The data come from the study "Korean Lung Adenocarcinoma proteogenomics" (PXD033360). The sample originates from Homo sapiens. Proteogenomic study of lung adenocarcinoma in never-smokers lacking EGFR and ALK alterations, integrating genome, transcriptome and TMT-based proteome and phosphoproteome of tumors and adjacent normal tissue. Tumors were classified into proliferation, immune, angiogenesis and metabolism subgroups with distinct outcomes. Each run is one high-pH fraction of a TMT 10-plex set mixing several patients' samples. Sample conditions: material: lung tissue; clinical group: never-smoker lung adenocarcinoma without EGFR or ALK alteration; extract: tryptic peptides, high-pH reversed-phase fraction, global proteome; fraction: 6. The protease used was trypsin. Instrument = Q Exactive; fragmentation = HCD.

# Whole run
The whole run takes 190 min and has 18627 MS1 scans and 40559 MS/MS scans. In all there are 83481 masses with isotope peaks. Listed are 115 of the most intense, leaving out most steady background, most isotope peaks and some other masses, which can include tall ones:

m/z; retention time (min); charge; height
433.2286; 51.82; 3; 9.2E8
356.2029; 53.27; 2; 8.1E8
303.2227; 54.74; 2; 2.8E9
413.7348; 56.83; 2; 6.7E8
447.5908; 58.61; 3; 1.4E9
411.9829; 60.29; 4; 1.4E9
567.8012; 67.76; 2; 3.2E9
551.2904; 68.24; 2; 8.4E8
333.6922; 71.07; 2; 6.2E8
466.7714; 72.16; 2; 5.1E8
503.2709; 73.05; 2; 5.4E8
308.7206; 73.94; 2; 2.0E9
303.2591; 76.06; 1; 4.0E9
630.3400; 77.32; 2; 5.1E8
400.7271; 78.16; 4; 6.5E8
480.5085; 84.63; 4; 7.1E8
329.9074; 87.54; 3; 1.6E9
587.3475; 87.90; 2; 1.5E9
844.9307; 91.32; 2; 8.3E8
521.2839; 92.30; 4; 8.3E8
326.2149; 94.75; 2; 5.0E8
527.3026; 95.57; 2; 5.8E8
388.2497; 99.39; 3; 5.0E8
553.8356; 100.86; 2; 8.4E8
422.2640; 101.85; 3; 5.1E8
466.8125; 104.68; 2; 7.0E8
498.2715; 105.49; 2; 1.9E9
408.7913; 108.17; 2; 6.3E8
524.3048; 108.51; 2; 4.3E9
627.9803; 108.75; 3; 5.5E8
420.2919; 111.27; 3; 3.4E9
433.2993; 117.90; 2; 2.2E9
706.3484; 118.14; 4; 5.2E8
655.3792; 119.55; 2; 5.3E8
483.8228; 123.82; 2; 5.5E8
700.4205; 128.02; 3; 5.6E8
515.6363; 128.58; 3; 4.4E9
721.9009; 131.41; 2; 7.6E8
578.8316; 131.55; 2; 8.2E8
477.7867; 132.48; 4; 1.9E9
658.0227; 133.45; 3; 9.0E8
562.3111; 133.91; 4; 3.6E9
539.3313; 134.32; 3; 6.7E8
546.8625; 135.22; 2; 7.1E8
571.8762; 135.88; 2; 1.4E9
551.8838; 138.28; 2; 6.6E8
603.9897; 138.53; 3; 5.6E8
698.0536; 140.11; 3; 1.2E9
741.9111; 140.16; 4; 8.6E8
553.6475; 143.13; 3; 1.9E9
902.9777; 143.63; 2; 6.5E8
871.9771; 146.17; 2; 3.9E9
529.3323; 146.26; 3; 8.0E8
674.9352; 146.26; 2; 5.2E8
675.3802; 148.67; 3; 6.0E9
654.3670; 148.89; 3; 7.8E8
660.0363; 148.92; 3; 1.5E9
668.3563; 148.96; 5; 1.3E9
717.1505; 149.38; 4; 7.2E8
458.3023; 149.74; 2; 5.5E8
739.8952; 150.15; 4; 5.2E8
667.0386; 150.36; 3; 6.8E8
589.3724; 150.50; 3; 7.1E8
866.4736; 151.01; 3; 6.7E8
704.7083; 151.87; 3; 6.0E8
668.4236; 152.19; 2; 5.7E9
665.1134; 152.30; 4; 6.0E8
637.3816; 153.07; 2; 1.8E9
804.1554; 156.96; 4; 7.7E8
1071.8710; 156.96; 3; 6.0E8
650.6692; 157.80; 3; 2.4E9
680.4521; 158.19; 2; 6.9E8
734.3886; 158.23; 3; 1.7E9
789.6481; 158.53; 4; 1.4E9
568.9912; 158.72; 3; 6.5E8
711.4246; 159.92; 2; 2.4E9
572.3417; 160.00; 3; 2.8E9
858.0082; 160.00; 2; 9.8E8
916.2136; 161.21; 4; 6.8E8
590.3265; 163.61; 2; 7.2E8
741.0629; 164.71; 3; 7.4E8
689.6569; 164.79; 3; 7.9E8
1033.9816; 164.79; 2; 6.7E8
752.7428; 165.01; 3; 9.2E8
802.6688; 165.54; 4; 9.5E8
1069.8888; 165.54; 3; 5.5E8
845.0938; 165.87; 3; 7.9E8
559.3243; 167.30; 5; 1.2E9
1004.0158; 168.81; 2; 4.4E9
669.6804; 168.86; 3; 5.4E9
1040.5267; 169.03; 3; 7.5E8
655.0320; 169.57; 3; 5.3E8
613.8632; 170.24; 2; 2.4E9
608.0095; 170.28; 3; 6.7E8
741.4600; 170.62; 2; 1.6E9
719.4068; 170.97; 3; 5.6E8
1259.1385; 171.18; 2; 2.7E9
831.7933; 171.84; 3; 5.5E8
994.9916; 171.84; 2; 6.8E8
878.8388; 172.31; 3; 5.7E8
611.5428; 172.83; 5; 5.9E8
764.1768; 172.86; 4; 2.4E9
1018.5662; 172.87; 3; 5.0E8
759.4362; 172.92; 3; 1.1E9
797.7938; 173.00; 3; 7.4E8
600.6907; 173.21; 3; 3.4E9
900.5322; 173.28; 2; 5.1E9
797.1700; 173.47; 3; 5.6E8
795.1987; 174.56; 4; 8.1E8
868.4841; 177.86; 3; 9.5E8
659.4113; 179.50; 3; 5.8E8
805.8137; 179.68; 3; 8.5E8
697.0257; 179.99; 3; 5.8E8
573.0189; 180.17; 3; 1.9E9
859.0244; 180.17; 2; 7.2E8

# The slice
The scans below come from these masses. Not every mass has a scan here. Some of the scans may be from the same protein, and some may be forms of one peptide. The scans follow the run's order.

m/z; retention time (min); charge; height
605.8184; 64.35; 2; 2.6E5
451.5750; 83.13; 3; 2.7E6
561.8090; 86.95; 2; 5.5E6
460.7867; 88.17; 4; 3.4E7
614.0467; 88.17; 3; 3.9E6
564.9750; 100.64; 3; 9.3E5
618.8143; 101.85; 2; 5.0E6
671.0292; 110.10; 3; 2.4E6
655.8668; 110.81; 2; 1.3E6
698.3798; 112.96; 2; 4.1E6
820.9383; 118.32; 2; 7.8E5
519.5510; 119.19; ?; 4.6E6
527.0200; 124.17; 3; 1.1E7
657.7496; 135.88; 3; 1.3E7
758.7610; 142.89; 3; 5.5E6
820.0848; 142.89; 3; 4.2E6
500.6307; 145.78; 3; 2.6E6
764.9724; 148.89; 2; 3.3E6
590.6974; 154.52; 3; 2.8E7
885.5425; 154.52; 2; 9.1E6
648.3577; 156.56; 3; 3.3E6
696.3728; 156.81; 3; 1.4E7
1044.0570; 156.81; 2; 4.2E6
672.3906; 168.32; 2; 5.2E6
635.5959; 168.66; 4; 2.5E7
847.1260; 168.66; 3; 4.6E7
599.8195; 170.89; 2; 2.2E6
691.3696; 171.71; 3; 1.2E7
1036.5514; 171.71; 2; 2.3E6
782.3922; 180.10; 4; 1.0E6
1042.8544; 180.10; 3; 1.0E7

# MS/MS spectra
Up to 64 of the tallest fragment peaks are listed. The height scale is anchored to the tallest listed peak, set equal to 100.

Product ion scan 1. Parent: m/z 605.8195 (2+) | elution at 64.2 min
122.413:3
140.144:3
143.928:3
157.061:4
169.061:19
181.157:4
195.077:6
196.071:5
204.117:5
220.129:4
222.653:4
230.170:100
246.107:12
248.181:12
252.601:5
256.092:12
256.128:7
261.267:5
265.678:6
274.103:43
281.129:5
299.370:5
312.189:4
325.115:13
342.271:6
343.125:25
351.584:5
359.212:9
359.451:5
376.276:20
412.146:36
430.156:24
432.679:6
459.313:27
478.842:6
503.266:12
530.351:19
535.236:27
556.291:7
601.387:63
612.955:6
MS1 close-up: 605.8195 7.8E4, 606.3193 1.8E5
Peaks accounted for: no assignments
Assignment: unknown

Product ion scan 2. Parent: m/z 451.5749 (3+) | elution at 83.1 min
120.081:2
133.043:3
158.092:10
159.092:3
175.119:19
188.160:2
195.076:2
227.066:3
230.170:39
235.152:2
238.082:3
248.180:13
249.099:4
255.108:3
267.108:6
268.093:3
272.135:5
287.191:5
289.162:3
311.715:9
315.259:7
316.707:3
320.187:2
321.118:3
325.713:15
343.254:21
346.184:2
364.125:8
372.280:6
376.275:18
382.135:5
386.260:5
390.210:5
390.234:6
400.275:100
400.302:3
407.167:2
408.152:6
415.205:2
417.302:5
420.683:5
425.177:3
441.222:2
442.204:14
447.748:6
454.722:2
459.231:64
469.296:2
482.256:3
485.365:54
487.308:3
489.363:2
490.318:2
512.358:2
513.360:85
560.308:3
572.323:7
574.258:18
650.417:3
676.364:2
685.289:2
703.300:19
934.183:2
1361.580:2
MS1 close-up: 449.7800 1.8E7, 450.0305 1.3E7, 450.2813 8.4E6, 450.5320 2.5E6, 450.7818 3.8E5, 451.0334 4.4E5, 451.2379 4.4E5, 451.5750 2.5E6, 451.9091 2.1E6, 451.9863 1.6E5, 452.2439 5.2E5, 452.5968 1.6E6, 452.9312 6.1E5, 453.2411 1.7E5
Peaks accounted for: y1 = 175.119, y2 = 289.162, y3 = 390.210, y4 = 459.231, y5 = 574.258, y6 = 703.300, y7²⁺ = 420.683, b1 = 343.254, b2 = 400.275, b3 = 513.360, b4 = 650.417, b4²⁺ = 325.713, b5²⁺ = 390.234, b6²⁺ = 447.748, b7²⁺ = 482.256, y1-NH3 = 158.092, y2-NH3 = 272.135, y4-H2O = 441.222, y4-NH3 = 442.204, y6-H2O = 685.289, b4-H2O²⁺ = 316.707, a1 = 315.259, a2 = 372.280, a3 = 485.365, int HE-H2O = 249.099, int HE = 267.108, int HED-H2O = 364.125, int HED = 382.135, cleaved tag = 230.170
Assignment: (tmt)-LGIHEDS(-h2o)TNR
Estimated confidence: 90%
Source protein: Heat shock protein HSP 90-beta (HSP90AB1, P08238)

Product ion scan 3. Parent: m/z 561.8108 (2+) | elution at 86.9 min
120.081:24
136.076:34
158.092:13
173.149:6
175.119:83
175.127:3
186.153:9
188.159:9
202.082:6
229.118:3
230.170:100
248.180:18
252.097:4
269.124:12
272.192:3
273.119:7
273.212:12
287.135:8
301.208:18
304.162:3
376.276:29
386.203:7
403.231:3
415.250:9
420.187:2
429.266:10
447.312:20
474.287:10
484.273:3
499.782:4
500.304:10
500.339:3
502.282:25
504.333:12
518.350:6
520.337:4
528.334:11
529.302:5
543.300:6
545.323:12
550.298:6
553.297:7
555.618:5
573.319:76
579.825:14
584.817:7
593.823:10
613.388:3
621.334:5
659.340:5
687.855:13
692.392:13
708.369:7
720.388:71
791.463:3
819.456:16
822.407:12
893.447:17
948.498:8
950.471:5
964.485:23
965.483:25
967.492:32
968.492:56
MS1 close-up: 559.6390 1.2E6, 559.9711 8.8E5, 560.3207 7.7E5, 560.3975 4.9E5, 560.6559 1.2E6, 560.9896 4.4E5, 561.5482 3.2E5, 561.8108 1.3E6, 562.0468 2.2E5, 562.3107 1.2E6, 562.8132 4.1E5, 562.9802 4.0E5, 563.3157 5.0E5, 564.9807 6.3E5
Peaks accounted for: y1 = 175.119, y2 = 304.162, y3 = 403.231, y4 = 550.298, y5 = 621.334, y6 = 708.369, y7 = 822.407, b1 = 301.208, b2 = 415.250, b3 = 502.282, b4 = 573.319, b5 = 720.388, b6 = 819.456, b7 = 948.498, y1-NH3 = 158.092, y2-NH3 = 287.135, y3-NH3 = 386.203, b3-H2O = 484.273, a1 = 273.212, a3 = 474.287, a4 = 545.323, a5 = 692.392, a6 = 791.463, precursor-NH3²⁺ = 553.297, int NS = 202.082, int VE = 229.118, int NSA = 273.119, int NSAF = 420.187, imm(F) = 120.081, cleaved tag = 230.170
Assignment: (tmt)-ANSAFVER
Estimated confidence: 99%
Source protein: Heat shock protein HSP 90-beta (HSP90AB1, P08238) (or a close relative)

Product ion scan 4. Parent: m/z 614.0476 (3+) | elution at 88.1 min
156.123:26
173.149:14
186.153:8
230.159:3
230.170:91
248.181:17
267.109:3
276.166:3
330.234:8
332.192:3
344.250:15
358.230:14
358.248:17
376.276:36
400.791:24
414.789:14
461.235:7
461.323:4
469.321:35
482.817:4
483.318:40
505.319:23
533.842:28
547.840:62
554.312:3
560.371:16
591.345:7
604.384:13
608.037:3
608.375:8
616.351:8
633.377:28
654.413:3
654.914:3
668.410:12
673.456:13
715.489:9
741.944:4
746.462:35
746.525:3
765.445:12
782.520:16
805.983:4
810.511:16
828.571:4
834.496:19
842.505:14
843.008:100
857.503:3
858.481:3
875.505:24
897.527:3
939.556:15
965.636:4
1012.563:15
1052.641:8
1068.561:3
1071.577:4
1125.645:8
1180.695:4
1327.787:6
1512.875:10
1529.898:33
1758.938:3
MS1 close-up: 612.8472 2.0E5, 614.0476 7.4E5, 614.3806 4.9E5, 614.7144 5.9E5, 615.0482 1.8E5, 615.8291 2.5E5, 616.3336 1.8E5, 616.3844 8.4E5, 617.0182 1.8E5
Peaks accounted for: y1 = 376.276, y2 = 505.319, y3 = 633.377, y4 = 746.462, y5 = 875.505, y6 = 1012.563, y7 = 1125.645, b1 = 358.230, b2 = 715.489, b2²⁺ = 358.248, b3 = 828.571, b3²⁺ = 414.789, b4 = 965.636, b4²⁺ = 483.318, b5²⁺ = 547.840, b6²⁺ = 604.384, b7²⁺ = 668.410, y3-NH3 = 616.351, y5-NH3 = 858.481, a1 = 330.234, precursor-H2O³⁺ = 608.037, precursor-NH3³⁺ = 608.375, cleaved tag = 230.170
Assignment: (tmt)-QK(tmt)LHELQEK(tmt)
Estimated confidence: 99%
Source protein: Apolipoprotein A-I (APOA1, P02647)

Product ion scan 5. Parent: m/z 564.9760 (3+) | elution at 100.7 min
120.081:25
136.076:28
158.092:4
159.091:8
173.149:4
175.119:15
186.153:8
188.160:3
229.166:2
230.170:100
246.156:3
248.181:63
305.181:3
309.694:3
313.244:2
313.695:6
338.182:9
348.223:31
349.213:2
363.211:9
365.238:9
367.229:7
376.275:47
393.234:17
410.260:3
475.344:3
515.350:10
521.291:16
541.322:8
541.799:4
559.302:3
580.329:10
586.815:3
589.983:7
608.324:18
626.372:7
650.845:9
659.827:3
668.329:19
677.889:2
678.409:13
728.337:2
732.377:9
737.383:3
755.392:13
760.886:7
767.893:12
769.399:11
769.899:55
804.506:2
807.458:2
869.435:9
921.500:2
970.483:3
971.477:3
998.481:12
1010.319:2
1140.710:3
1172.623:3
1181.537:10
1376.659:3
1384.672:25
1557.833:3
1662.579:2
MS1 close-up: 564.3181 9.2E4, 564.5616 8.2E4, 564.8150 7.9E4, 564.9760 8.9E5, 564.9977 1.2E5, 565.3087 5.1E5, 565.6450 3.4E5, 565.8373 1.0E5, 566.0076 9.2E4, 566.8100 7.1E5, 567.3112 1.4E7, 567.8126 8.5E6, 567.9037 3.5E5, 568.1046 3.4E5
Peaks accounted for: y1 = 376.275, y3²⁺ = 348.223, y7 = 1172.623, y7²⁺ = 586.815, y8²⁺ = 650.845, b1 = 393.234, b2 = 521.291, b3 = 608.324, b4 = 755.392, b5 = 869.435, b6 = 998.481, y2-NH3 = 515.350, y3-NH3 = 678.409, y4-NH3 = 807.458, y5-NH3 = 921.500, b4-H2O = 737.383, a1 = 365.238, a3 = 580.329, a6 = 970.483, precursor-NH3³⁺ = 559.302, imm(F) = 120.081, imm(Y) = 136.076, cleaved tag = 230.170
Assignment: (tmt)-YQSFNEYRK(tmt)
Estimated confidence: 99%
Source protein: Prostaglandin G/H synthase 2 (PTGS2, P35354)

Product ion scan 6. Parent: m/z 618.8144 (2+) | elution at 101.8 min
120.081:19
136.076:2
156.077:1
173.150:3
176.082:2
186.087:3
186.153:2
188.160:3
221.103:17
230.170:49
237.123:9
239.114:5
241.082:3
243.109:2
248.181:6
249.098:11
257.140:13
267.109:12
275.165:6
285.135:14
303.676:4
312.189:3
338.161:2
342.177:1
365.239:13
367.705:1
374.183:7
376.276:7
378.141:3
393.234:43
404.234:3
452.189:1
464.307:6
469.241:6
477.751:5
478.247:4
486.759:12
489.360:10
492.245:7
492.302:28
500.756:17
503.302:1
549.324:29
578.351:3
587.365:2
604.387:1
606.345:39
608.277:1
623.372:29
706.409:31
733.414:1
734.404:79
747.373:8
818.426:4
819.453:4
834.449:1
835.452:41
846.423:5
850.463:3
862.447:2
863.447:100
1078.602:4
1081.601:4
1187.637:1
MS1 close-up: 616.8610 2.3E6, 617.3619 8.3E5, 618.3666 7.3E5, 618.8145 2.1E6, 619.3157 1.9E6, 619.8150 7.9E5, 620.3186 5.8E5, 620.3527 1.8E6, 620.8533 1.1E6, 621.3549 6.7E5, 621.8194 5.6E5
Peaks accounted for: y2 = 237.123, y3 = 374.183, b1 = 393.234, b2 = 492.302, b3 = 549.324, b4 = 606.345, b5 = 734.404, b6 = 863.447, b7²⁺ = 500.756, y4-H2O²⁺ = 243.109, b6-NH3 = 846.423, b7-NH3²⁺ = 492.245, a1 = 365.239, a2 = 464.307, a4 = 578.351, a5 = 706.409, a6 = 835.452, int GQ = 186.087, int EH-CO = 239.114, int EH-H2O = 249.098, int HF-CO = 257.140, int EH = 267.109, int HF = 285.135, int VGGQ = 342.177, int GQEH = 452.189, imm(F) = 120.081, imm(Y) = 136.076, cleaved tag = 230.170
Assignment: (tmt)-YVGGQEHFA
Estimated confidence: 99%
Source protein: Alpha-1-acid glycoprotein 1 (ORM1, P02763)

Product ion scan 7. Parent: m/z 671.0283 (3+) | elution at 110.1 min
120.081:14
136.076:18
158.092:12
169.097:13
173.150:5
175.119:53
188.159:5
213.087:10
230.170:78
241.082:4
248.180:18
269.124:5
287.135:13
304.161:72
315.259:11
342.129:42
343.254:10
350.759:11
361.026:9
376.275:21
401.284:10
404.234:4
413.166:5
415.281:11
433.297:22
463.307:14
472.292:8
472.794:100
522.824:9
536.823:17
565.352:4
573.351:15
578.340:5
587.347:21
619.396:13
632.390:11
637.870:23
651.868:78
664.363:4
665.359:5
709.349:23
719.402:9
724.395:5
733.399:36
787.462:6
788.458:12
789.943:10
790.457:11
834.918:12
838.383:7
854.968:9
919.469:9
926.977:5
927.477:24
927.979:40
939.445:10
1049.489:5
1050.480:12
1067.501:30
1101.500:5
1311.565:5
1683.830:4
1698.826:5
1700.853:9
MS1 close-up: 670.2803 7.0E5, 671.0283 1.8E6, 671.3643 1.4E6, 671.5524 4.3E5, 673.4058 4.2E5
Peaks accounted for: y1 = 175.119, y2 = 304.161, y5 = 709.349, y7 = 939.445, y8 = 1067.501, y10 = 1311.565, y11²⁺ = 834.918, b1 = 343.254, b2²⁺ = 350.759, b3²⁺ = 415.281, b4²⁺ = 472.794, b5²⁺ = 536.823, b6²⁺ = 587.347, b7²⁺ = 651.868, b8²⁺ = 733.399, b9²⁺ = 789.943, y1-NH3 = 158.092, y2-NH3 = 287.135, y8-H2O = 1049.489, y8-NH3 = 1050.480, b6-H2O²⁺ = 578.340, b8-H2O²⁺ = 724.395, a1 = 315.259, precursor-NH3³⁺ = 665.359, imm(Y) = 136.076, cleaved tag = 230.170
Assignment: (tmt)-LK(tmt)EDQTEYLEER
Estimated confidence: 99%
Source protein: Heat shock protein HSP 90-beta (HSP90AB1, P08238) (or a close relative)

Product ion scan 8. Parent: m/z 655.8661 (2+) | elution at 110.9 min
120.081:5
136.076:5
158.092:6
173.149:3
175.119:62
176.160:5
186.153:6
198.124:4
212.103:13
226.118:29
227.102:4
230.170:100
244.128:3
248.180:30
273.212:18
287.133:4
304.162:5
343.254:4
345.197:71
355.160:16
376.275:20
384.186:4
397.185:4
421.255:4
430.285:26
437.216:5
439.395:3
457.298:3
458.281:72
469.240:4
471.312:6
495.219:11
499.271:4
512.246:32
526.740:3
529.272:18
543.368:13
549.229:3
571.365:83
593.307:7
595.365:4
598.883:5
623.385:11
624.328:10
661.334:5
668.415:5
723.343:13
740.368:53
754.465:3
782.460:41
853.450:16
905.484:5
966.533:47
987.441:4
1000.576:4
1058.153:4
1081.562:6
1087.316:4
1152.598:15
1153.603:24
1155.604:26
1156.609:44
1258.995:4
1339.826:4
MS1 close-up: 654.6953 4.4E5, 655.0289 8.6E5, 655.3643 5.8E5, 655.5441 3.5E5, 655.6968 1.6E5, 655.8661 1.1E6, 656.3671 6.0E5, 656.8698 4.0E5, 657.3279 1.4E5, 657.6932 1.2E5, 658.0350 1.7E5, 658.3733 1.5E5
Peaks accounted for: y1 = 175.119, y2 = 304.162, y4 = 529.272, y6 = 740.368, y7 = 853.450, y8 = 966.533, b1 = 345.197, b2 = 458.281, b3 = 571.365, b4 = 668.415, b5 = 782.460, y1-NH3 = 158.092, y2-NH3 = 287.133, y4-NH3 = 512.246, y6-NH3 = 723.343, a2 = 430.285, a3 = 543.368, a5 = 754.465, int PQ-CO = 198.124, int PN = 212.103, int PQ = 226.118, int PQE = 355.160, int PNPQ = 437.216, cleaved tag = 230.170
Assignment: (tmt)-DIIPNPQER
Estimated confidence: 99%
Source protein: Heat shock protein HSP 90-beta (HSP90AB1, P08238) (or a close relative)

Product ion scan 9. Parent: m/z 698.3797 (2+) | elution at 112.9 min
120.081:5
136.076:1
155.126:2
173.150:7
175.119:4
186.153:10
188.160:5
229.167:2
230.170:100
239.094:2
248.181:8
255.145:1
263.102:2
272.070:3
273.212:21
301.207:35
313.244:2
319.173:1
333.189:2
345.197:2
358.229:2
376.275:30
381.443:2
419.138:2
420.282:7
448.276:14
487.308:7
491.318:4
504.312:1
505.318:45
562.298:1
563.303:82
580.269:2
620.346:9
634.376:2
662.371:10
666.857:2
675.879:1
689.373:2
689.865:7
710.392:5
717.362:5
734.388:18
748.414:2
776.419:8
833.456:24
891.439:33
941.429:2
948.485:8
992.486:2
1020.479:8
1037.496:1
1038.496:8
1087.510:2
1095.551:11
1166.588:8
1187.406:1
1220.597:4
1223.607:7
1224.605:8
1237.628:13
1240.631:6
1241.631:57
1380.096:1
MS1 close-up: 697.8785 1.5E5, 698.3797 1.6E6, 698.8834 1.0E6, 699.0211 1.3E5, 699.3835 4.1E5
Peaks accounted for: y1 = 376.275, y2 = 505.318, y3 = 620.346, y4 = 734.388, y5 = 833.456, y6 = 948.485, y7 = 1095.551, b1 = 301.207, b2 = 448.276, b3 = 563.303, b4 = 662.371, b5 = 776.419, b6 = 891.439, b7 = 1020.479, y2-H2O = 487.308, y4-NH3 = 717.362, a1 = 273.212, a2 = 420.282, a4 = 634.376, a5 = 748.414, a7 = 992.486, precursor-H2O²⁺ = 689.373, precursor-NH3²⁺ = 689.865, int FD = 263.102, imm(F) = 120.081, cleaved tag = 230.170
Assignment: (tmt)-AFDVNDEK(tmt)
Estimated confidence: 99%
Source protein: Alpha-1-acid glycoprotein 1 (ORM1, P02763)

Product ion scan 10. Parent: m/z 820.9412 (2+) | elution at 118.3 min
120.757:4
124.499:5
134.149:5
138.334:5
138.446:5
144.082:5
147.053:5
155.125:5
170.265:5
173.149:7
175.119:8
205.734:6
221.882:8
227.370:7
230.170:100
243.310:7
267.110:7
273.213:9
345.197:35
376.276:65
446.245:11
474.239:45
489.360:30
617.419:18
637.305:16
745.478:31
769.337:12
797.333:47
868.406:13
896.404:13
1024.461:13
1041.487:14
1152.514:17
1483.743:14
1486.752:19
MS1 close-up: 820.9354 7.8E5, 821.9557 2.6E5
Peaks accounted for: y1 = 376.276, y2 = 489.360, y3 = 617.419, y4 = 745.478, b1 = 345.197, b2 = 474.239, b3 = 637.305, b4 = 797.333, b5 = 896.404, b6 = 1024.461, b7 = 1152.514, a2 = 446.245, a4 = 769.337, a5 = 868.406, cleaved tag = 230.170
Assignment: (tmt)-DEYC(cam)VQQLK(tmt)
Estimated confidence: 99%
Source protein: Heat shock protein HSP 90-beta (HSP90AB1, P08238) (or a close relative)

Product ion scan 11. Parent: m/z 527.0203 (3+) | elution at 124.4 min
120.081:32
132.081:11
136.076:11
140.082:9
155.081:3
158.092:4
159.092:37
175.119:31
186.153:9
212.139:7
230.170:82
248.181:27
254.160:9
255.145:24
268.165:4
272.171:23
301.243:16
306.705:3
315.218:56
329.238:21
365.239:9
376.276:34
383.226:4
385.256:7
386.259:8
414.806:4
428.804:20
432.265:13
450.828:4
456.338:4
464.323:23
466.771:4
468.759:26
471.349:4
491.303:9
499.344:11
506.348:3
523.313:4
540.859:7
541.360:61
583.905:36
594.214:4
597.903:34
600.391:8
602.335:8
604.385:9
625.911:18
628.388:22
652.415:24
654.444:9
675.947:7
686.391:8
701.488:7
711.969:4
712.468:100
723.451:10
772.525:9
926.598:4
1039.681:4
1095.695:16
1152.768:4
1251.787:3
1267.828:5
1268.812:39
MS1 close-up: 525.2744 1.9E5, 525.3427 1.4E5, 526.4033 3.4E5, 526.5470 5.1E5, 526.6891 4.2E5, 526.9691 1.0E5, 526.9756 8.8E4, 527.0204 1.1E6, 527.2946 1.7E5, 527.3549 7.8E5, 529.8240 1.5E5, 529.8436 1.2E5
Peaks accounted for: y1 = 175.119, y2 = 272.171, y3 = 385.256, y6 = 652.415, y7 = 723.451, y8²⁺ = 540.859, y10²⁺ = 625.911, b1 = 329.238, b2 = 386.259, b3 = 499.344, b4²⁺ = 428.804, b5²⁺ = 464.323, b7²⁺ = 541.360, b8²⁺ = 597.903, b9²⁺ = 654.444, y1-NH3 = 158.092, y2-H2O = 254.160, y2-NH3 = 255.145, a1 = 301.243, a3 = 471.349, int PGI = 268.165, cleaved tag = 230.170
Assignment: (tmt)-VGLK(tmt)APGIIPR
Estimated confidence: 99%
Source protein: ATP synthase F(1) complex subunit alpha, mitochondrial (ATP5F1A, P25705)

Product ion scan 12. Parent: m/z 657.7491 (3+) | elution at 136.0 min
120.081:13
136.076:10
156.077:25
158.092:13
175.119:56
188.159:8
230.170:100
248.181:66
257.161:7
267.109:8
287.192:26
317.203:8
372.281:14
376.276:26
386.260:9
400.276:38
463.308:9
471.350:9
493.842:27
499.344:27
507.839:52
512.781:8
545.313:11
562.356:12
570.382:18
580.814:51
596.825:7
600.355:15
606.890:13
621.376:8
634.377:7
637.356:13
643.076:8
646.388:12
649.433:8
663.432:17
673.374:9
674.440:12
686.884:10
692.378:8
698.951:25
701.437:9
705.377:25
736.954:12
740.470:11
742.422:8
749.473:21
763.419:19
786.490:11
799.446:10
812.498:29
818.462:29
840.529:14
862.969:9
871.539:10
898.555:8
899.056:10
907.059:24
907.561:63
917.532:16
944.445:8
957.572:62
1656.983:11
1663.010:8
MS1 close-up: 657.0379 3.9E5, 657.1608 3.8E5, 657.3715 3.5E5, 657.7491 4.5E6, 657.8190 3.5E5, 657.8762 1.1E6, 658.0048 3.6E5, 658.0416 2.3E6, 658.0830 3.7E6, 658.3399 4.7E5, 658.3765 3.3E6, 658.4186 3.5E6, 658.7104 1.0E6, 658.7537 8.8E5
Peaks accounted for: y1 = 175.119, y6 = 646.388, y9 = 957.572, y11²⁺ = 701.437, y12²⁺ = 736.954, y13²⁺ = 786.490, y14³⁺ = 562.356, b1 = 287.192, b2 = 400.276, b3 = 499.344, b4 = 570.382, b6²⁺ = 507.839, b8²⁺ = 606.890, b9²⁺ = 663.432, b10²⁺ = 698.951, b11²⁺ = 749.473, y1-NH3 = 158.092, y2-NH3 = 257.161, b11-H2O²⁺ = 740.470, b13-H2O²⁺ = 840.529, a2 = 372.281, a3 = 471.350, cleaved tag = 230.170
Assignment: (tmt)-GLVASK(tmt)PTLATLSVR
Estimated confidence: 99%
Source protein: Nischarin (NISCH, Q9Y2I1)

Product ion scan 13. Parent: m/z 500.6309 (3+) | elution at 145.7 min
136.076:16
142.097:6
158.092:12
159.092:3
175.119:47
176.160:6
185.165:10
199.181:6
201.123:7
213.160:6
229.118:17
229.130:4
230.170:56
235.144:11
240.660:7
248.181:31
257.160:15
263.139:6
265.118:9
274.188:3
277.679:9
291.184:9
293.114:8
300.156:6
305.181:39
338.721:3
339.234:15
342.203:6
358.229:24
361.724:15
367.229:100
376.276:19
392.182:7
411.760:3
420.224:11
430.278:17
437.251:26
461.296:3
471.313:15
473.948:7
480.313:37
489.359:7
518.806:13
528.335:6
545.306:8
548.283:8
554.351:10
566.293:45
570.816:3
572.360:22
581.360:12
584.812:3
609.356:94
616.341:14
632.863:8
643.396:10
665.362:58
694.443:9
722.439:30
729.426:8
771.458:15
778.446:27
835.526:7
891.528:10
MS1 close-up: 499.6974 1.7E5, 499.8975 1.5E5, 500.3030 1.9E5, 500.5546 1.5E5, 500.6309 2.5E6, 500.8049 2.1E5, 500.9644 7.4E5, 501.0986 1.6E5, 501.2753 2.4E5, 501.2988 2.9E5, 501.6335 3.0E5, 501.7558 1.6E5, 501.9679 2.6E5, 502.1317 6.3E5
Peaks accounted for: y1 = 175.119, y2 = 274.188, y3 = 437.251, y4 = 566.293, y5 = 665.362, y6 = 778.446, y7 = 891.528, b1 = 367.229, b2 = 480.313, b2²⁺ = 240.660, b3 = 609.356, b3²⁺ = 305.181, b4 = 722.439, b4²⁺ = 361.724, b5 = 835.526, y1-NH3 = 158.092, y2-NH3 = 257.160, y3-NH3 = 420.224, y4-H2O = 548.283, a1 = 339.234, a3 = 581.360, a4 = 694.443, int LV-CO = 185.165, int VE-CO = 201.123, int LV = 213.160, int VE = 229.118, int YV-CO = 235.144, int YV = 263.139, int EY-CO = 265.118, int EY = 293.114, int LVE = 342.203, int VEY = 392.182, imm(Y) = 136.076, cleaved tag = 230.170
Assignment: (tmt)-HLELLVEYVR
Estimated confidence: 99%
Source protein: Ubiquinol-cytochrome c reductase complex assembly factor 1 (UQCC1, Q9NVA1)

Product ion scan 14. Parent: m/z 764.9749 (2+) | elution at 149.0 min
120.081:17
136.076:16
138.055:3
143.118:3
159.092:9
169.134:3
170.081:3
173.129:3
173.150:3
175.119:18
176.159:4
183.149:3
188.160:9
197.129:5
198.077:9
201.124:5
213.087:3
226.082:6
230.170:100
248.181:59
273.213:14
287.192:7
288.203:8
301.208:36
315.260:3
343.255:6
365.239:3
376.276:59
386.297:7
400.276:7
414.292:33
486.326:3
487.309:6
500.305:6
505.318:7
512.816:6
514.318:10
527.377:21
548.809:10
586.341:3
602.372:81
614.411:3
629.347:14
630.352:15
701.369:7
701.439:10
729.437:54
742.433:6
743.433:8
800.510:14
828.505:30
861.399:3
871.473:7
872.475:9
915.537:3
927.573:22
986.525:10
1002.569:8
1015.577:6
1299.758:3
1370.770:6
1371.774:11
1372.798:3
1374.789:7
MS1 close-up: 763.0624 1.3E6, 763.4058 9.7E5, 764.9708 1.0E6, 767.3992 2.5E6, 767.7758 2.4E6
Peaks accounted for: y1 = 376.276, y2 = 505.318, y3 = 602.372, y4 = 701.439, y5 = 800.510, y6 = 915.537, y7 = 1002.569, b1 = 301.208, b2 = 414.292, b3 = 527.377, b4 = 614.411, b5 = 729.437, b6 = 828.505, b7 = 927.573, y2-H2O = 487.309, a1 = 273.213, a2 = 386.297, int VP-CO = 169.134, int LS-CO = 173.129, int VP = 197.129, int LS = 201.124, cleaved tag = 230.170
Assignment: (tmt)-ALLSDVVPEK(tmt)
Estimated confidence: 99%
Source protein: Major facilitator superfamily domain-containing protein 9 (MFSD9, Q8NBP5)

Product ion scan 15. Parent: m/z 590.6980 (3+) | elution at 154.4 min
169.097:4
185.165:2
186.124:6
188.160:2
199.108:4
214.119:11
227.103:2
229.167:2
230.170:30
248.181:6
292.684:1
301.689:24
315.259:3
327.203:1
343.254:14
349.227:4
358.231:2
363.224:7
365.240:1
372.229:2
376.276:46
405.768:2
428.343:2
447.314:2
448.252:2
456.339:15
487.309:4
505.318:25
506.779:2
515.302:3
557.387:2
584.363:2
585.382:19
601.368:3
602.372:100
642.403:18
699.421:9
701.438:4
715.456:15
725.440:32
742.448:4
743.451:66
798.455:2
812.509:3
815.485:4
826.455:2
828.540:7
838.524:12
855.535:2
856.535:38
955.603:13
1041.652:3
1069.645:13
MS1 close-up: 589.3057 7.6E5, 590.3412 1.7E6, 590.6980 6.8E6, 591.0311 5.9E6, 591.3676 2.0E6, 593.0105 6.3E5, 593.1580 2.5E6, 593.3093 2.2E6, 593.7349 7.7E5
Peaks accounted for: y1 = 376.276, y2 = 505.318, y3 = 602.372, y3²⁺ = 301.689, y4 = 701.438, y5 = 815.485, b1 = 343.254, b2 = 456.339, b3 = 585.382, b4 = 642.403, b5 = 743.451, b6 = 856.535, b7 = 955.603, b8 = 1069.645, y2-H2O = 487.309, y3-H2O = 584.363, y3-H2O²⁺ = 292.684, y5-NH3 = 798.455, b5-H2O = 725.440, b6-H2O = 838.524, a1 = 315.259, a2 = 428.343, a3 = 557.387, a5 = 715.456, a6 = 828.540, a8 = 1041.652, int VN-CO = 186.124, int PE-CO = 199.108, int VN = 214.119, int PE = 227.103, int IVN = 327.203, cleaved tag = 230.170
Assignment: (tmt)-LLEGTIVNVPEK(tmt)
Estimated confidence: 99%
Source protein: ATP-dependent clpX-like chaperone, mitochondrial (CLPX, O76031)

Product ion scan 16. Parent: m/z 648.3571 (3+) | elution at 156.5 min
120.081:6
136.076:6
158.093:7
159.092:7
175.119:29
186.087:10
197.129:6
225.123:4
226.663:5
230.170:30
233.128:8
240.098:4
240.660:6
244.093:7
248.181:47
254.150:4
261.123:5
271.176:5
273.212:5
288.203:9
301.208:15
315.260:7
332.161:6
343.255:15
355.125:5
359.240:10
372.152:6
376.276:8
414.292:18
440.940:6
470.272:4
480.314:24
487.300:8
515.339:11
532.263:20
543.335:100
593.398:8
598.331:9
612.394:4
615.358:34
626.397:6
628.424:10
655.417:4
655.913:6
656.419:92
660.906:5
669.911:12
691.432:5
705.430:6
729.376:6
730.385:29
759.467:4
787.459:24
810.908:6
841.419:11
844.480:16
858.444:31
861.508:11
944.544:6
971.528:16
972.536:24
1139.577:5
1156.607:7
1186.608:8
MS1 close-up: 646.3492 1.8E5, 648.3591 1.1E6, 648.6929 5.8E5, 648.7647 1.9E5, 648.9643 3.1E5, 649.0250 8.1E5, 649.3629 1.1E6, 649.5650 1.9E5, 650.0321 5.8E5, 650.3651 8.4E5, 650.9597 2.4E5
Peaks accounted for: y1 = 175.119, y2 = 288.203, y3 = 359.240, y4 = 487.300, y5 = 615.358, y6 = 730.385, y7 = 858.444, y8 = 971.528, y10 = 1156.607, b1 = 301.208, b2 = 414.292, b3 = 543.335, b4 = 656.419, b5 = 787.459, b6 = 844.480, b7 = 972.536, y1-NH3 = 158.093, y2-NH3 = 271.176, y4-NH3 = 470.272, y5-NH3 = 598.331, y7-NH3 = 841.419, y10-NH3 = 1139.577, a1 = 273.212, a3 = 515.339, a4 = 628.424, a5 = 759.467, a7 = 944.544, int GQ = 186.087, int QD = 244.093, int QDQ = 372.152, cleaved tag = 230.170
Assignment: (tmt)-ALELMGQLQDQQALR
Estimated confidence: 99%
Source protein: Huntingtin-interacting protein 1-related protein (HIP1R, O75146)

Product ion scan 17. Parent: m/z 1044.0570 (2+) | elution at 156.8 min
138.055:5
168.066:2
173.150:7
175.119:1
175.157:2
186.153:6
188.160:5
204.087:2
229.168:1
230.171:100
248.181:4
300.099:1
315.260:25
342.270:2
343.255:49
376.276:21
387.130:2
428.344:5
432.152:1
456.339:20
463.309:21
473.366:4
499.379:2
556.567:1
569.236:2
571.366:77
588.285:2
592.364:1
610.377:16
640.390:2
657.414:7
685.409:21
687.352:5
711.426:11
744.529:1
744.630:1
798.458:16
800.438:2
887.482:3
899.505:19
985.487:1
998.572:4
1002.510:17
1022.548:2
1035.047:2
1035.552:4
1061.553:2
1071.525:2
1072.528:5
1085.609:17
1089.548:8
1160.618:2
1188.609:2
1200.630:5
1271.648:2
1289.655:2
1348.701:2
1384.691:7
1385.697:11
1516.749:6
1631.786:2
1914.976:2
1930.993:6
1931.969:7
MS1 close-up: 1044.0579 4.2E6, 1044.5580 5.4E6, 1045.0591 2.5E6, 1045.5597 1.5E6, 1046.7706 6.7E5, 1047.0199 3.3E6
Peaks accounted for: y1 = 376.276, y2 = 463.309, y3 = 610.377, y4 = 711.426, y5 = 798.458, y6 = 899.505, y7 = 998.572, y8 = 1085.609, y9 = 1200.630, y11 = 1516.749, y12 = 1631.786, b1 = 343.255, b2 = 456.339, b3 = 571.366, b4 = 685.409, b5 = 887.482, b6 = 1002.510, b7 = 1089.548, b8 = 1188.609, b9 = 1289.655, y3-H2O = 592.364, y10-H2O = 1384.691, b6-NH3 = 985.487, b7-H2O = 1071.525, b9-H2O = 1271.648, a1 = 315.260, a2 = 428.344, a4 = 657.414, a7 = 1061.553, a8 = 1160.618, precursor-H2O²⁺ = 1035.047, precursor-NH3²⁺ = 1035.552, int DNW(ox) = 432.152, cleaved tag = 230.171, y10-H2O M+1 = 1385.697
Assignment: (tmt)-LLDNW(ox)DSVTSTFSK(tmt)
Estimated confidence: 90%
Source protein: Apolipoprotein A-I (APOA1, P02647)

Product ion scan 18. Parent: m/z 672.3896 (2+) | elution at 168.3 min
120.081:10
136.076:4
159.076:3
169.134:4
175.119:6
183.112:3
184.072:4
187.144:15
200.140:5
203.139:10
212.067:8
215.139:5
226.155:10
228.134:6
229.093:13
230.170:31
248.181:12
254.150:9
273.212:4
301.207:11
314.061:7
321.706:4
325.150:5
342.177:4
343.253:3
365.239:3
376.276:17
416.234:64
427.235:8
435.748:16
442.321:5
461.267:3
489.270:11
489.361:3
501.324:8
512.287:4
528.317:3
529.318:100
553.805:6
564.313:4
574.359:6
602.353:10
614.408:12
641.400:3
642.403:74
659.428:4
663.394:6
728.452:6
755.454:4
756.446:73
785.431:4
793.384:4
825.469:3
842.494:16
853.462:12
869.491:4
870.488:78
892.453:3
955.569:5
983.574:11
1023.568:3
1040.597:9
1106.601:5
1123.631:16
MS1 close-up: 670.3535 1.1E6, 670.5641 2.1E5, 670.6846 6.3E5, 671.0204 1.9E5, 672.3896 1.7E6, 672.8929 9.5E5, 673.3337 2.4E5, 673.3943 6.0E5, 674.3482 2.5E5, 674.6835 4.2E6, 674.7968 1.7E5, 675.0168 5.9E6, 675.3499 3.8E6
Peaks accounted for: y2 = 203.139, b1 = 301.207, b2 = 416.234, b3 = 529.318, b4 = 642.403, b5 = 756.446, b6 = 870.488, b7 = 983.574, b8 = 1040.597, b6-NH3 = 853.462, b8-NH3 = 1023.568, b9-H2O = 1123.631, a1 = 273.212, a3 = 501.324, a4 = 614.408, a5 = 728.452, a6 = 842.494, int GT = 159.076, int TI-CO = 187.144, int IN-CO = 200.140, int TI = 215.139, int IN = 228.134, int NN = 229.093, int INN = 342.177, cleaved tag = 230.170
Assignment: (tmt)-ADLINNLGTIA
Estimated confidence: 99%
Source protein: Heat shock protein HSP 90-beta (HSP90AB1, P08238) (or a close relative)

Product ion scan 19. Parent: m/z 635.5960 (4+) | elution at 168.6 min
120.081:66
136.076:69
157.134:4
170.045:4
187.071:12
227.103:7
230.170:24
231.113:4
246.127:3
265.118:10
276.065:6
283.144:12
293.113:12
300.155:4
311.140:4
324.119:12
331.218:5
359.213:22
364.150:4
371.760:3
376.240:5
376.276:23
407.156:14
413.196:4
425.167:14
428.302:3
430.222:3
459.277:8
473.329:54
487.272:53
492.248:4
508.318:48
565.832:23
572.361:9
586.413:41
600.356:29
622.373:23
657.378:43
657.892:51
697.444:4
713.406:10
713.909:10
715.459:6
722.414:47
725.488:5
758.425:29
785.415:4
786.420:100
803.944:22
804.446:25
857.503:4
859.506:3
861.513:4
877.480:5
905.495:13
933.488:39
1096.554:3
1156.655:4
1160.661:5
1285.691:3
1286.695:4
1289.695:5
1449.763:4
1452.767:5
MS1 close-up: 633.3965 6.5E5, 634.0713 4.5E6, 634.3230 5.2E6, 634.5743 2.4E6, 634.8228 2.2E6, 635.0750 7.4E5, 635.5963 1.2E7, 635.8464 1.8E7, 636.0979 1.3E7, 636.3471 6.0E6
Peaks accounted for: y1 = 376.276, y2 = 473.329, y3 = 586.413, y4²⁺ = 371.760, y5²⁺ = 428.302, y6²⁺ = 508.318, y7²⁺ = 565.832, y8²⁺ = 622.373, y9²⁺ = 657.892, y10²⁺ = 722.414, y11²⁺ = 803.944, y12²⁺ = 877.480, b1 = 359.213, b2 = 487.272, b3 = 600.356, b4 = 657.378, b5 = 786.420, b6 = 933.488, b7 = 1096.554, y4-NH3 = 725.488, y10-H2O²⁺ = 713.406, a1 = 331.218, a2 = 459.277, a3 = 572.361, a5 = 758.425, a6 = 905.495, int GE = 187.071, int YE-CO = 265.118, int DC(cam) = 276.065, int FY-CO = 283.144, int YE = 293.113, int LGE = 300.155, int FY = 311.140, int YEA = 364.150, int C(cam)LR = 430.222, imm(F) = 120.081, imm(Y) = 136.076, cleaved tag = 230.170, y10-H2O²⁺ M+1 = 713.909, y11²⁺ M+1 = 804.446
Assignment: (tmt)-EQLGEFYEALDC(cam)LRIPK(tmt)
Estimated confidence: 99%
Source protein: Alpha-1-acid glycoprotein 1 (ORM1, P02763)

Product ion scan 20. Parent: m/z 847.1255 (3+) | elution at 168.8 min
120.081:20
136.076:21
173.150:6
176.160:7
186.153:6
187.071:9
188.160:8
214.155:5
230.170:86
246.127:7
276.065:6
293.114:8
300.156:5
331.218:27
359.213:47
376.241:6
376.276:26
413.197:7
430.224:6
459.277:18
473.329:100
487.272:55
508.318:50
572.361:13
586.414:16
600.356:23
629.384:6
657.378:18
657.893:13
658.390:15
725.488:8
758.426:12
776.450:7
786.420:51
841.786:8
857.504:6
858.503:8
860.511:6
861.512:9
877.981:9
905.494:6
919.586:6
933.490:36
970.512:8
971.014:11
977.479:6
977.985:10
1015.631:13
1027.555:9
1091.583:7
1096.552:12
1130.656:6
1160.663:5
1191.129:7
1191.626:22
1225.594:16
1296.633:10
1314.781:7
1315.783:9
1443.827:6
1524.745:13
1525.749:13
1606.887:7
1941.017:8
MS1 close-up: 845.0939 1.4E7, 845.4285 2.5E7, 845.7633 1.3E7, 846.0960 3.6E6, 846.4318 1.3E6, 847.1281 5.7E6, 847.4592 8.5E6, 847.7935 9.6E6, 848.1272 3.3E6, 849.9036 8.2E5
The same neutral mass as scan 19, in a different charge state and at about the same time. Shared peaks include scan 19's b5, b6, b7, y1, y2, y3, y6²⁺ and y9²⁺.
Peaks accounted for: y1 = 376.276, y2 = 473.329, y3 = 586.414, y6 = 1015.631, y6²⁺ = 508.318, y7 = 1130.656, y9 = 1314.781, y9²⁺ = 657.893, y10 = 1443.827, y11 = 1606.887, y14²⁺ = 970.512, b1 = 359.213, b2 = 487.272, b3 = 600.356, b4 = 657.378, b5 = 786.420, b6 = 933.490, b7 = 1096.552, b8 = 1225.594, b9 = 1296.633, b11 = 1524.745, b14²⁺ = 977.479, y4-NH3 = 725.488, a1 = 331.218, a2 = 459.277, a3 = 572.361, a4 = 629.384, a5 = 758.426, a6 = 905.494, int GE = 187.071, int DC(cam) = 276.065, int YE = 293.114, int LGE = 300.156, int C(cam)LR = 430.224, imm(F) = 120.081, imm(Y) = 136.076, cleaved tag = 230.170, y9²⁺ M+1 = 658.390, y14²⁺ M+1 = 971.014, b14²⁺ M+1 = 977.985, y9 M+1 = 1315.783, b11 M+1 = 1525.749
Assignment: (tmt)-EQLGEFYEALDC(cam)LRIPK(tmt)
Estimated confidence: 99%
Source protein: Alpha-1-acid glycoprotein 1 (ORM1, P02763)

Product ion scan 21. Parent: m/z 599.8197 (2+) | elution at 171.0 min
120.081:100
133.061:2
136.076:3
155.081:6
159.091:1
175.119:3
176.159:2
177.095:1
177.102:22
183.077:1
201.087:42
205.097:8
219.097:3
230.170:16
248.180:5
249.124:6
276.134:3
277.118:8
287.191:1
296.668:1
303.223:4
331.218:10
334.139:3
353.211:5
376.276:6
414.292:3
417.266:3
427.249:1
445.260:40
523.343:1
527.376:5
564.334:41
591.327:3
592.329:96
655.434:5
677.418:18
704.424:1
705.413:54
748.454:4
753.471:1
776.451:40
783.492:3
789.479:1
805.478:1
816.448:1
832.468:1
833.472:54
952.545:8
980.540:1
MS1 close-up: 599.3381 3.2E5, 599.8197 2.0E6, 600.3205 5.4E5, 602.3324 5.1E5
Peaks accounted for: y2 = 219.097, b1 = 331.218, b2 = 445.260, b3 = 592.329, b4 = 705.413, b5 = 776.451, b6 = 833.472, b7 = 980.540, y2-H2O = 201.087, b2-H2O = 427.249, b6-NH3 = 816.448, a1 = 303.223, a2 = 417.266, a3 = 564.334, a4 = 677.418, a5 = 748.454, a6 = 805.478, a7 = 952.545, int GF-CO = 177.102, int GF = 205.097, int FE-CO = 249.124, int AGF = 276.134, int FE = 277.118, int GFE = 334.139, imm(F) = 120.081, cleaved tag = 230.170
Assignment: (tmt)-TNFLAGFEA
Estimated confidence: 99%
Source protein: ATP synthase F(1) complex subunit alpha, mitochondrial (ATP5F1A, P25705)

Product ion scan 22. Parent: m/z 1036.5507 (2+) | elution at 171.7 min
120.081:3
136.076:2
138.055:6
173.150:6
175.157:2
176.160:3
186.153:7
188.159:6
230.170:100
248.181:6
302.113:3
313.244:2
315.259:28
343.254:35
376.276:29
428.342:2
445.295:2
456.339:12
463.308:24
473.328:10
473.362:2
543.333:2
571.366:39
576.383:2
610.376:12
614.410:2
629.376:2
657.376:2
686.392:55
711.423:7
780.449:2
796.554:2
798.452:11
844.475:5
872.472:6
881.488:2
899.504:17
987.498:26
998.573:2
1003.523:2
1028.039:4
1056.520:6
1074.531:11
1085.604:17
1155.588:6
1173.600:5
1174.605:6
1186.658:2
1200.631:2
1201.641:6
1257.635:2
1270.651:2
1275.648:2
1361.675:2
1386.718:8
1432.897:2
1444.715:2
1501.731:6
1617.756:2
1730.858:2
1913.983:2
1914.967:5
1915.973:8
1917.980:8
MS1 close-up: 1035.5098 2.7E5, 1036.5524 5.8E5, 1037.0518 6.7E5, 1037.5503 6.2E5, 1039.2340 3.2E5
Compared with scan 17, the neutral mass is about 15.01 Da lighter. Shared peaks include that scan's y2, y3, y4, y5, y6, y7, y8 and y9. Shifted by that mass: that scan's b5 to 872.472, b6 to 987.498, b7 to 1074.531, b8 to 1173.600, y11 to 1501.731.
Peaks accounted for: y1 = 376.276, y2 = 463.308, y3 = 610.376, y4 = 711.423, y5 = 798.452, y6 = 899.504, y7 = 998.573, y8 = 1085.604, y9 = 1200.631, y10 = 1386.718, y11 = 1501.731, b1 = 343.254, b2 = 456.339, b3 = 571.366, b4 = 686.392, b5 = 872.472, b6 = 987.498, b7 = 1074.531, b8 = 1173.600, b10 = 1361.675, y2-H2O = 445.295, y5-H2O = 780.449, y6-H2O = 881.488, b7-H2O = 1056.520, b8-H2O = 1155.588, b11-H2O = 1444.715, a1 = 315.259, a2 = 428.342, a5 = 844.475, precursor-NH3²⁺ = 1028.039, int N(deam)W = 302.113, imm(F) = 120.081, cleaved tag = 230.170, b8 M+1 = 1174.605
Assignment: (tmt)-LLDN(deam)WDSVTSTFSK(tmt)
Estimated confidence: 99%
Source protein: Apolipoprotein A-I (APOA1, P02647)

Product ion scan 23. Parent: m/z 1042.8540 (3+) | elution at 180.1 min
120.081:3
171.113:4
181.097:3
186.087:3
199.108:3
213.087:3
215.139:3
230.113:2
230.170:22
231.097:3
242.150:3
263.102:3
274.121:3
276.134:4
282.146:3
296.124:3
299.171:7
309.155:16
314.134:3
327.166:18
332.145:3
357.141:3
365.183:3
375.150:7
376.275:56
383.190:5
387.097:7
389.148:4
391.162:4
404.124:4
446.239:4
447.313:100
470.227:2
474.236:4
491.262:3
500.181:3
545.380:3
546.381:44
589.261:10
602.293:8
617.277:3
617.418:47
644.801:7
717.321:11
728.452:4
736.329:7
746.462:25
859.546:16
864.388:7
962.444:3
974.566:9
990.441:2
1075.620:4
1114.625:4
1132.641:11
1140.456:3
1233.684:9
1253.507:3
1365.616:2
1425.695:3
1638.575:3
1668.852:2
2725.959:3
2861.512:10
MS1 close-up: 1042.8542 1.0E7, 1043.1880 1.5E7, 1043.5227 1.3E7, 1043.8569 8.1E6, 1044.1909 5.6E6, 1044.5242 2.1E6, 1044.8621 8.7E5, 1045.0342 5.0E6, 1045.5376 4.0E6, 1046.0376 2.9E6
Peaks accounted for: y1 = 376.275, y2 = 447.313, y3 = 546.381, y4 = 617.418, y5 = 746.462, y6 = 859.546, y7 = 974.566, y8 = 1075.620, y9 = 1132.641, y10 = 1233.684, b2 = 263.102, b5 = 589.261, b6 = 736.329, b7 = 864.388, b11 = 1365.616, y5-H2O = 728.452, y9-H2O = 1114.625, int GL = 171.113, int PT-H2O = 181.097, int QG = 186.087, int PT = 199.108, int DP = 213.087, int LT = 215.139, int TQ = 230.113, int TE = 231.097, int IQ = 242.150, int C(cam)I = 274.121, int QF = 276.134, int DPT-H2O = 296.124, int IQG = 299.171, int PTQ-H2O = 309.155, int DPT = 314.134, int PTQ = 327.166, int TET = 332.145, int TGTD = 375.150, int DC(cam)I = 389.148, int FQD = 391.162, int QDC(cam) = 404.124, int PTQF = 474.236, int PTQFQ = 602.293, int PTQFQD = 717.321, imm(F) = 120.081, cleaved tag = 230.170
Assignment: FDPTQFQDC(cam)IIQGLTETGTDLEAVAK(tmt)
Estimated confidence: 99%
Source protein: eIF5-mimic protein 2 (BZW1, Q7L1Q6)

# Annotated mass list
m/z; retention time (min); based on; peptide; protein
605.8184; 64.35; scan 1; unlabelled; -
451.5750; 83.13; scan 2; (tmt)-LGIHEDS(-h2o)TNR; HSP90AB1
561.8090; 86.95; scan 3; (tmt)-ANSAFVER; HSP90AB1 (or a close relative)
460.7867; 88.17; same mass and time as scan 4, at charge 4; (tmt)-QK(tmt)LHELQEK(tmt); APOA1
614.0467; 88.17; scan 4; (tmt)-QK(tmt)LHELQEK(tmt); APOA1
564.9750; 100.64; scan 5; (tmt)-YQSFNEYRK(tmt); PTGS2
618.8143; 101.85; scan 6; (tmt)-YVGGQEHFA; ORM1
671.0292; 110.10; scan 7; (tmt)-LK(tmt)EDQTEYLEER; HSP90AB1 (or a close relative)
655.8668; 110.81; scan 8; (tmt)-DIIPNPQER; HSP90AB1 (or a close relative)
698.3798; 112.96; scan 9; (tmt)-AFDVNDEK(tmt); ORM1
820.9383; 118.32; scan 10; (tmt)-DEYC(cam)VQQLK(tmt); HSP90AB1 (or a close relative)
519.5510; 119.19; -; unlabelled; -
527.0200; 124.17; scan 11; (tmt)-VGLK(tmt)APGIIPR; ATP5F1A
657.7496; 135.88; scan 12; (tmt)-GLVASK(tmt)PTLATLSVR; NISCH
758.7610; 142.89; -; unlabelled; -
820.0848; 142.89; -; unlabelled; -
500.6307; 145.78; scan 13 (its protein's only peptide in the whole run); (tmt)-HLELLVEYVR; UQCC1 (rests on one peptide)
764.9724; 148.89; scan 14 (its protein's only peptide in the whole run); (tmt)-ALLSDVVPEK(tmt); MFSD9 (rests on one peptide)
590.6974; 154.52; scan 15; (tmt)-LLEGTIVNVPEK(tmt); CLPX
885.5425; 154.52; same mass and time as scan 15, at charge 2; (tmt)-LLEGTIVNVPEK(tmt); CLPX
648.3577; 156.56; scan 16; (tmt)-ALELMGQLQDQQALR; HIP1R
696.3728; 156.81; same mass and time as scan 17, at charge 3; (tmt)-LLDNW(ox)DSVTSTFSK(tmt); APOA1
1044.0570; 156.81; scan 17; (tmt)-LLDNW(ox)DSVTSTFSK(tmt); APOA1
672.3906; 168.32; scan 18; (tmt)-ADLINNLGTIA; HSP90AB1 (or a close relative)
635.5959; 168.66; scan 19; (tmt)-EQLGEFYEALDC(cam)LRIPK(tmt); ORM1
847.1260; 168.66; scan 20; (tmt)-EQLGEFYEALDC(cam)LRIPK(tmt); ORM1
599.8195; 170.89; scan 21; (tmt)-TNFLAGFEA; ATP5F1A
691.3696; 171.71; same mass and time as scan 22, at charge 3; (tmt)-LLDN(deam)WDSVTSTFSK(tmt); APOA1
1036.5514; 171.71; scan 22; (tmt)-LLDN(deam)WDSVTSTFSK(tmt); APOA1
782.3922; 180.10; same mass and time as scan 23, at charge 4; FDPTQFQDC(cam)IIQGLTETGTDLEAVAK(tmt); BZW1
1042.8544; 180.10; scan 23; FDPTQFQDC(cam)IIQGLTETGTDLEAVAK(tmt); BZW1

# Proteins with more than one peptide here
- Scans 2, 3, 7, 8, 10 and 18: 6 peptides of Heat shock protein HSP 90-beta (HSP90AB1, P08238). These scans cover residues 74-82, 96-106, 185-196, 439-448, 495-502 and 518-526 of its 724 residues. 5 of the peptides could also come from a close relative.
- Scans 4, 17 and 22: 2 peptides of Apolipoprotein A-I (APOA1, P02647). These scans cover residues 70-83 and 156-164 of its 267 residues.
- Scans 6, 9, 19 and 20: 3 peptides of Alpha-1-acid glycoprotein 1 (ORM1, P02763). These scans cover residues 109-117, 131-138 and 154-170 of its 201 residues.
- Scans 11 and 21: 2 peptides of ATP synthase F(1) complex subunit alpha, mitochondrial (ATP5F1A, P25705). These scans cover residues 172-182 and 545-553 of its 553 residues.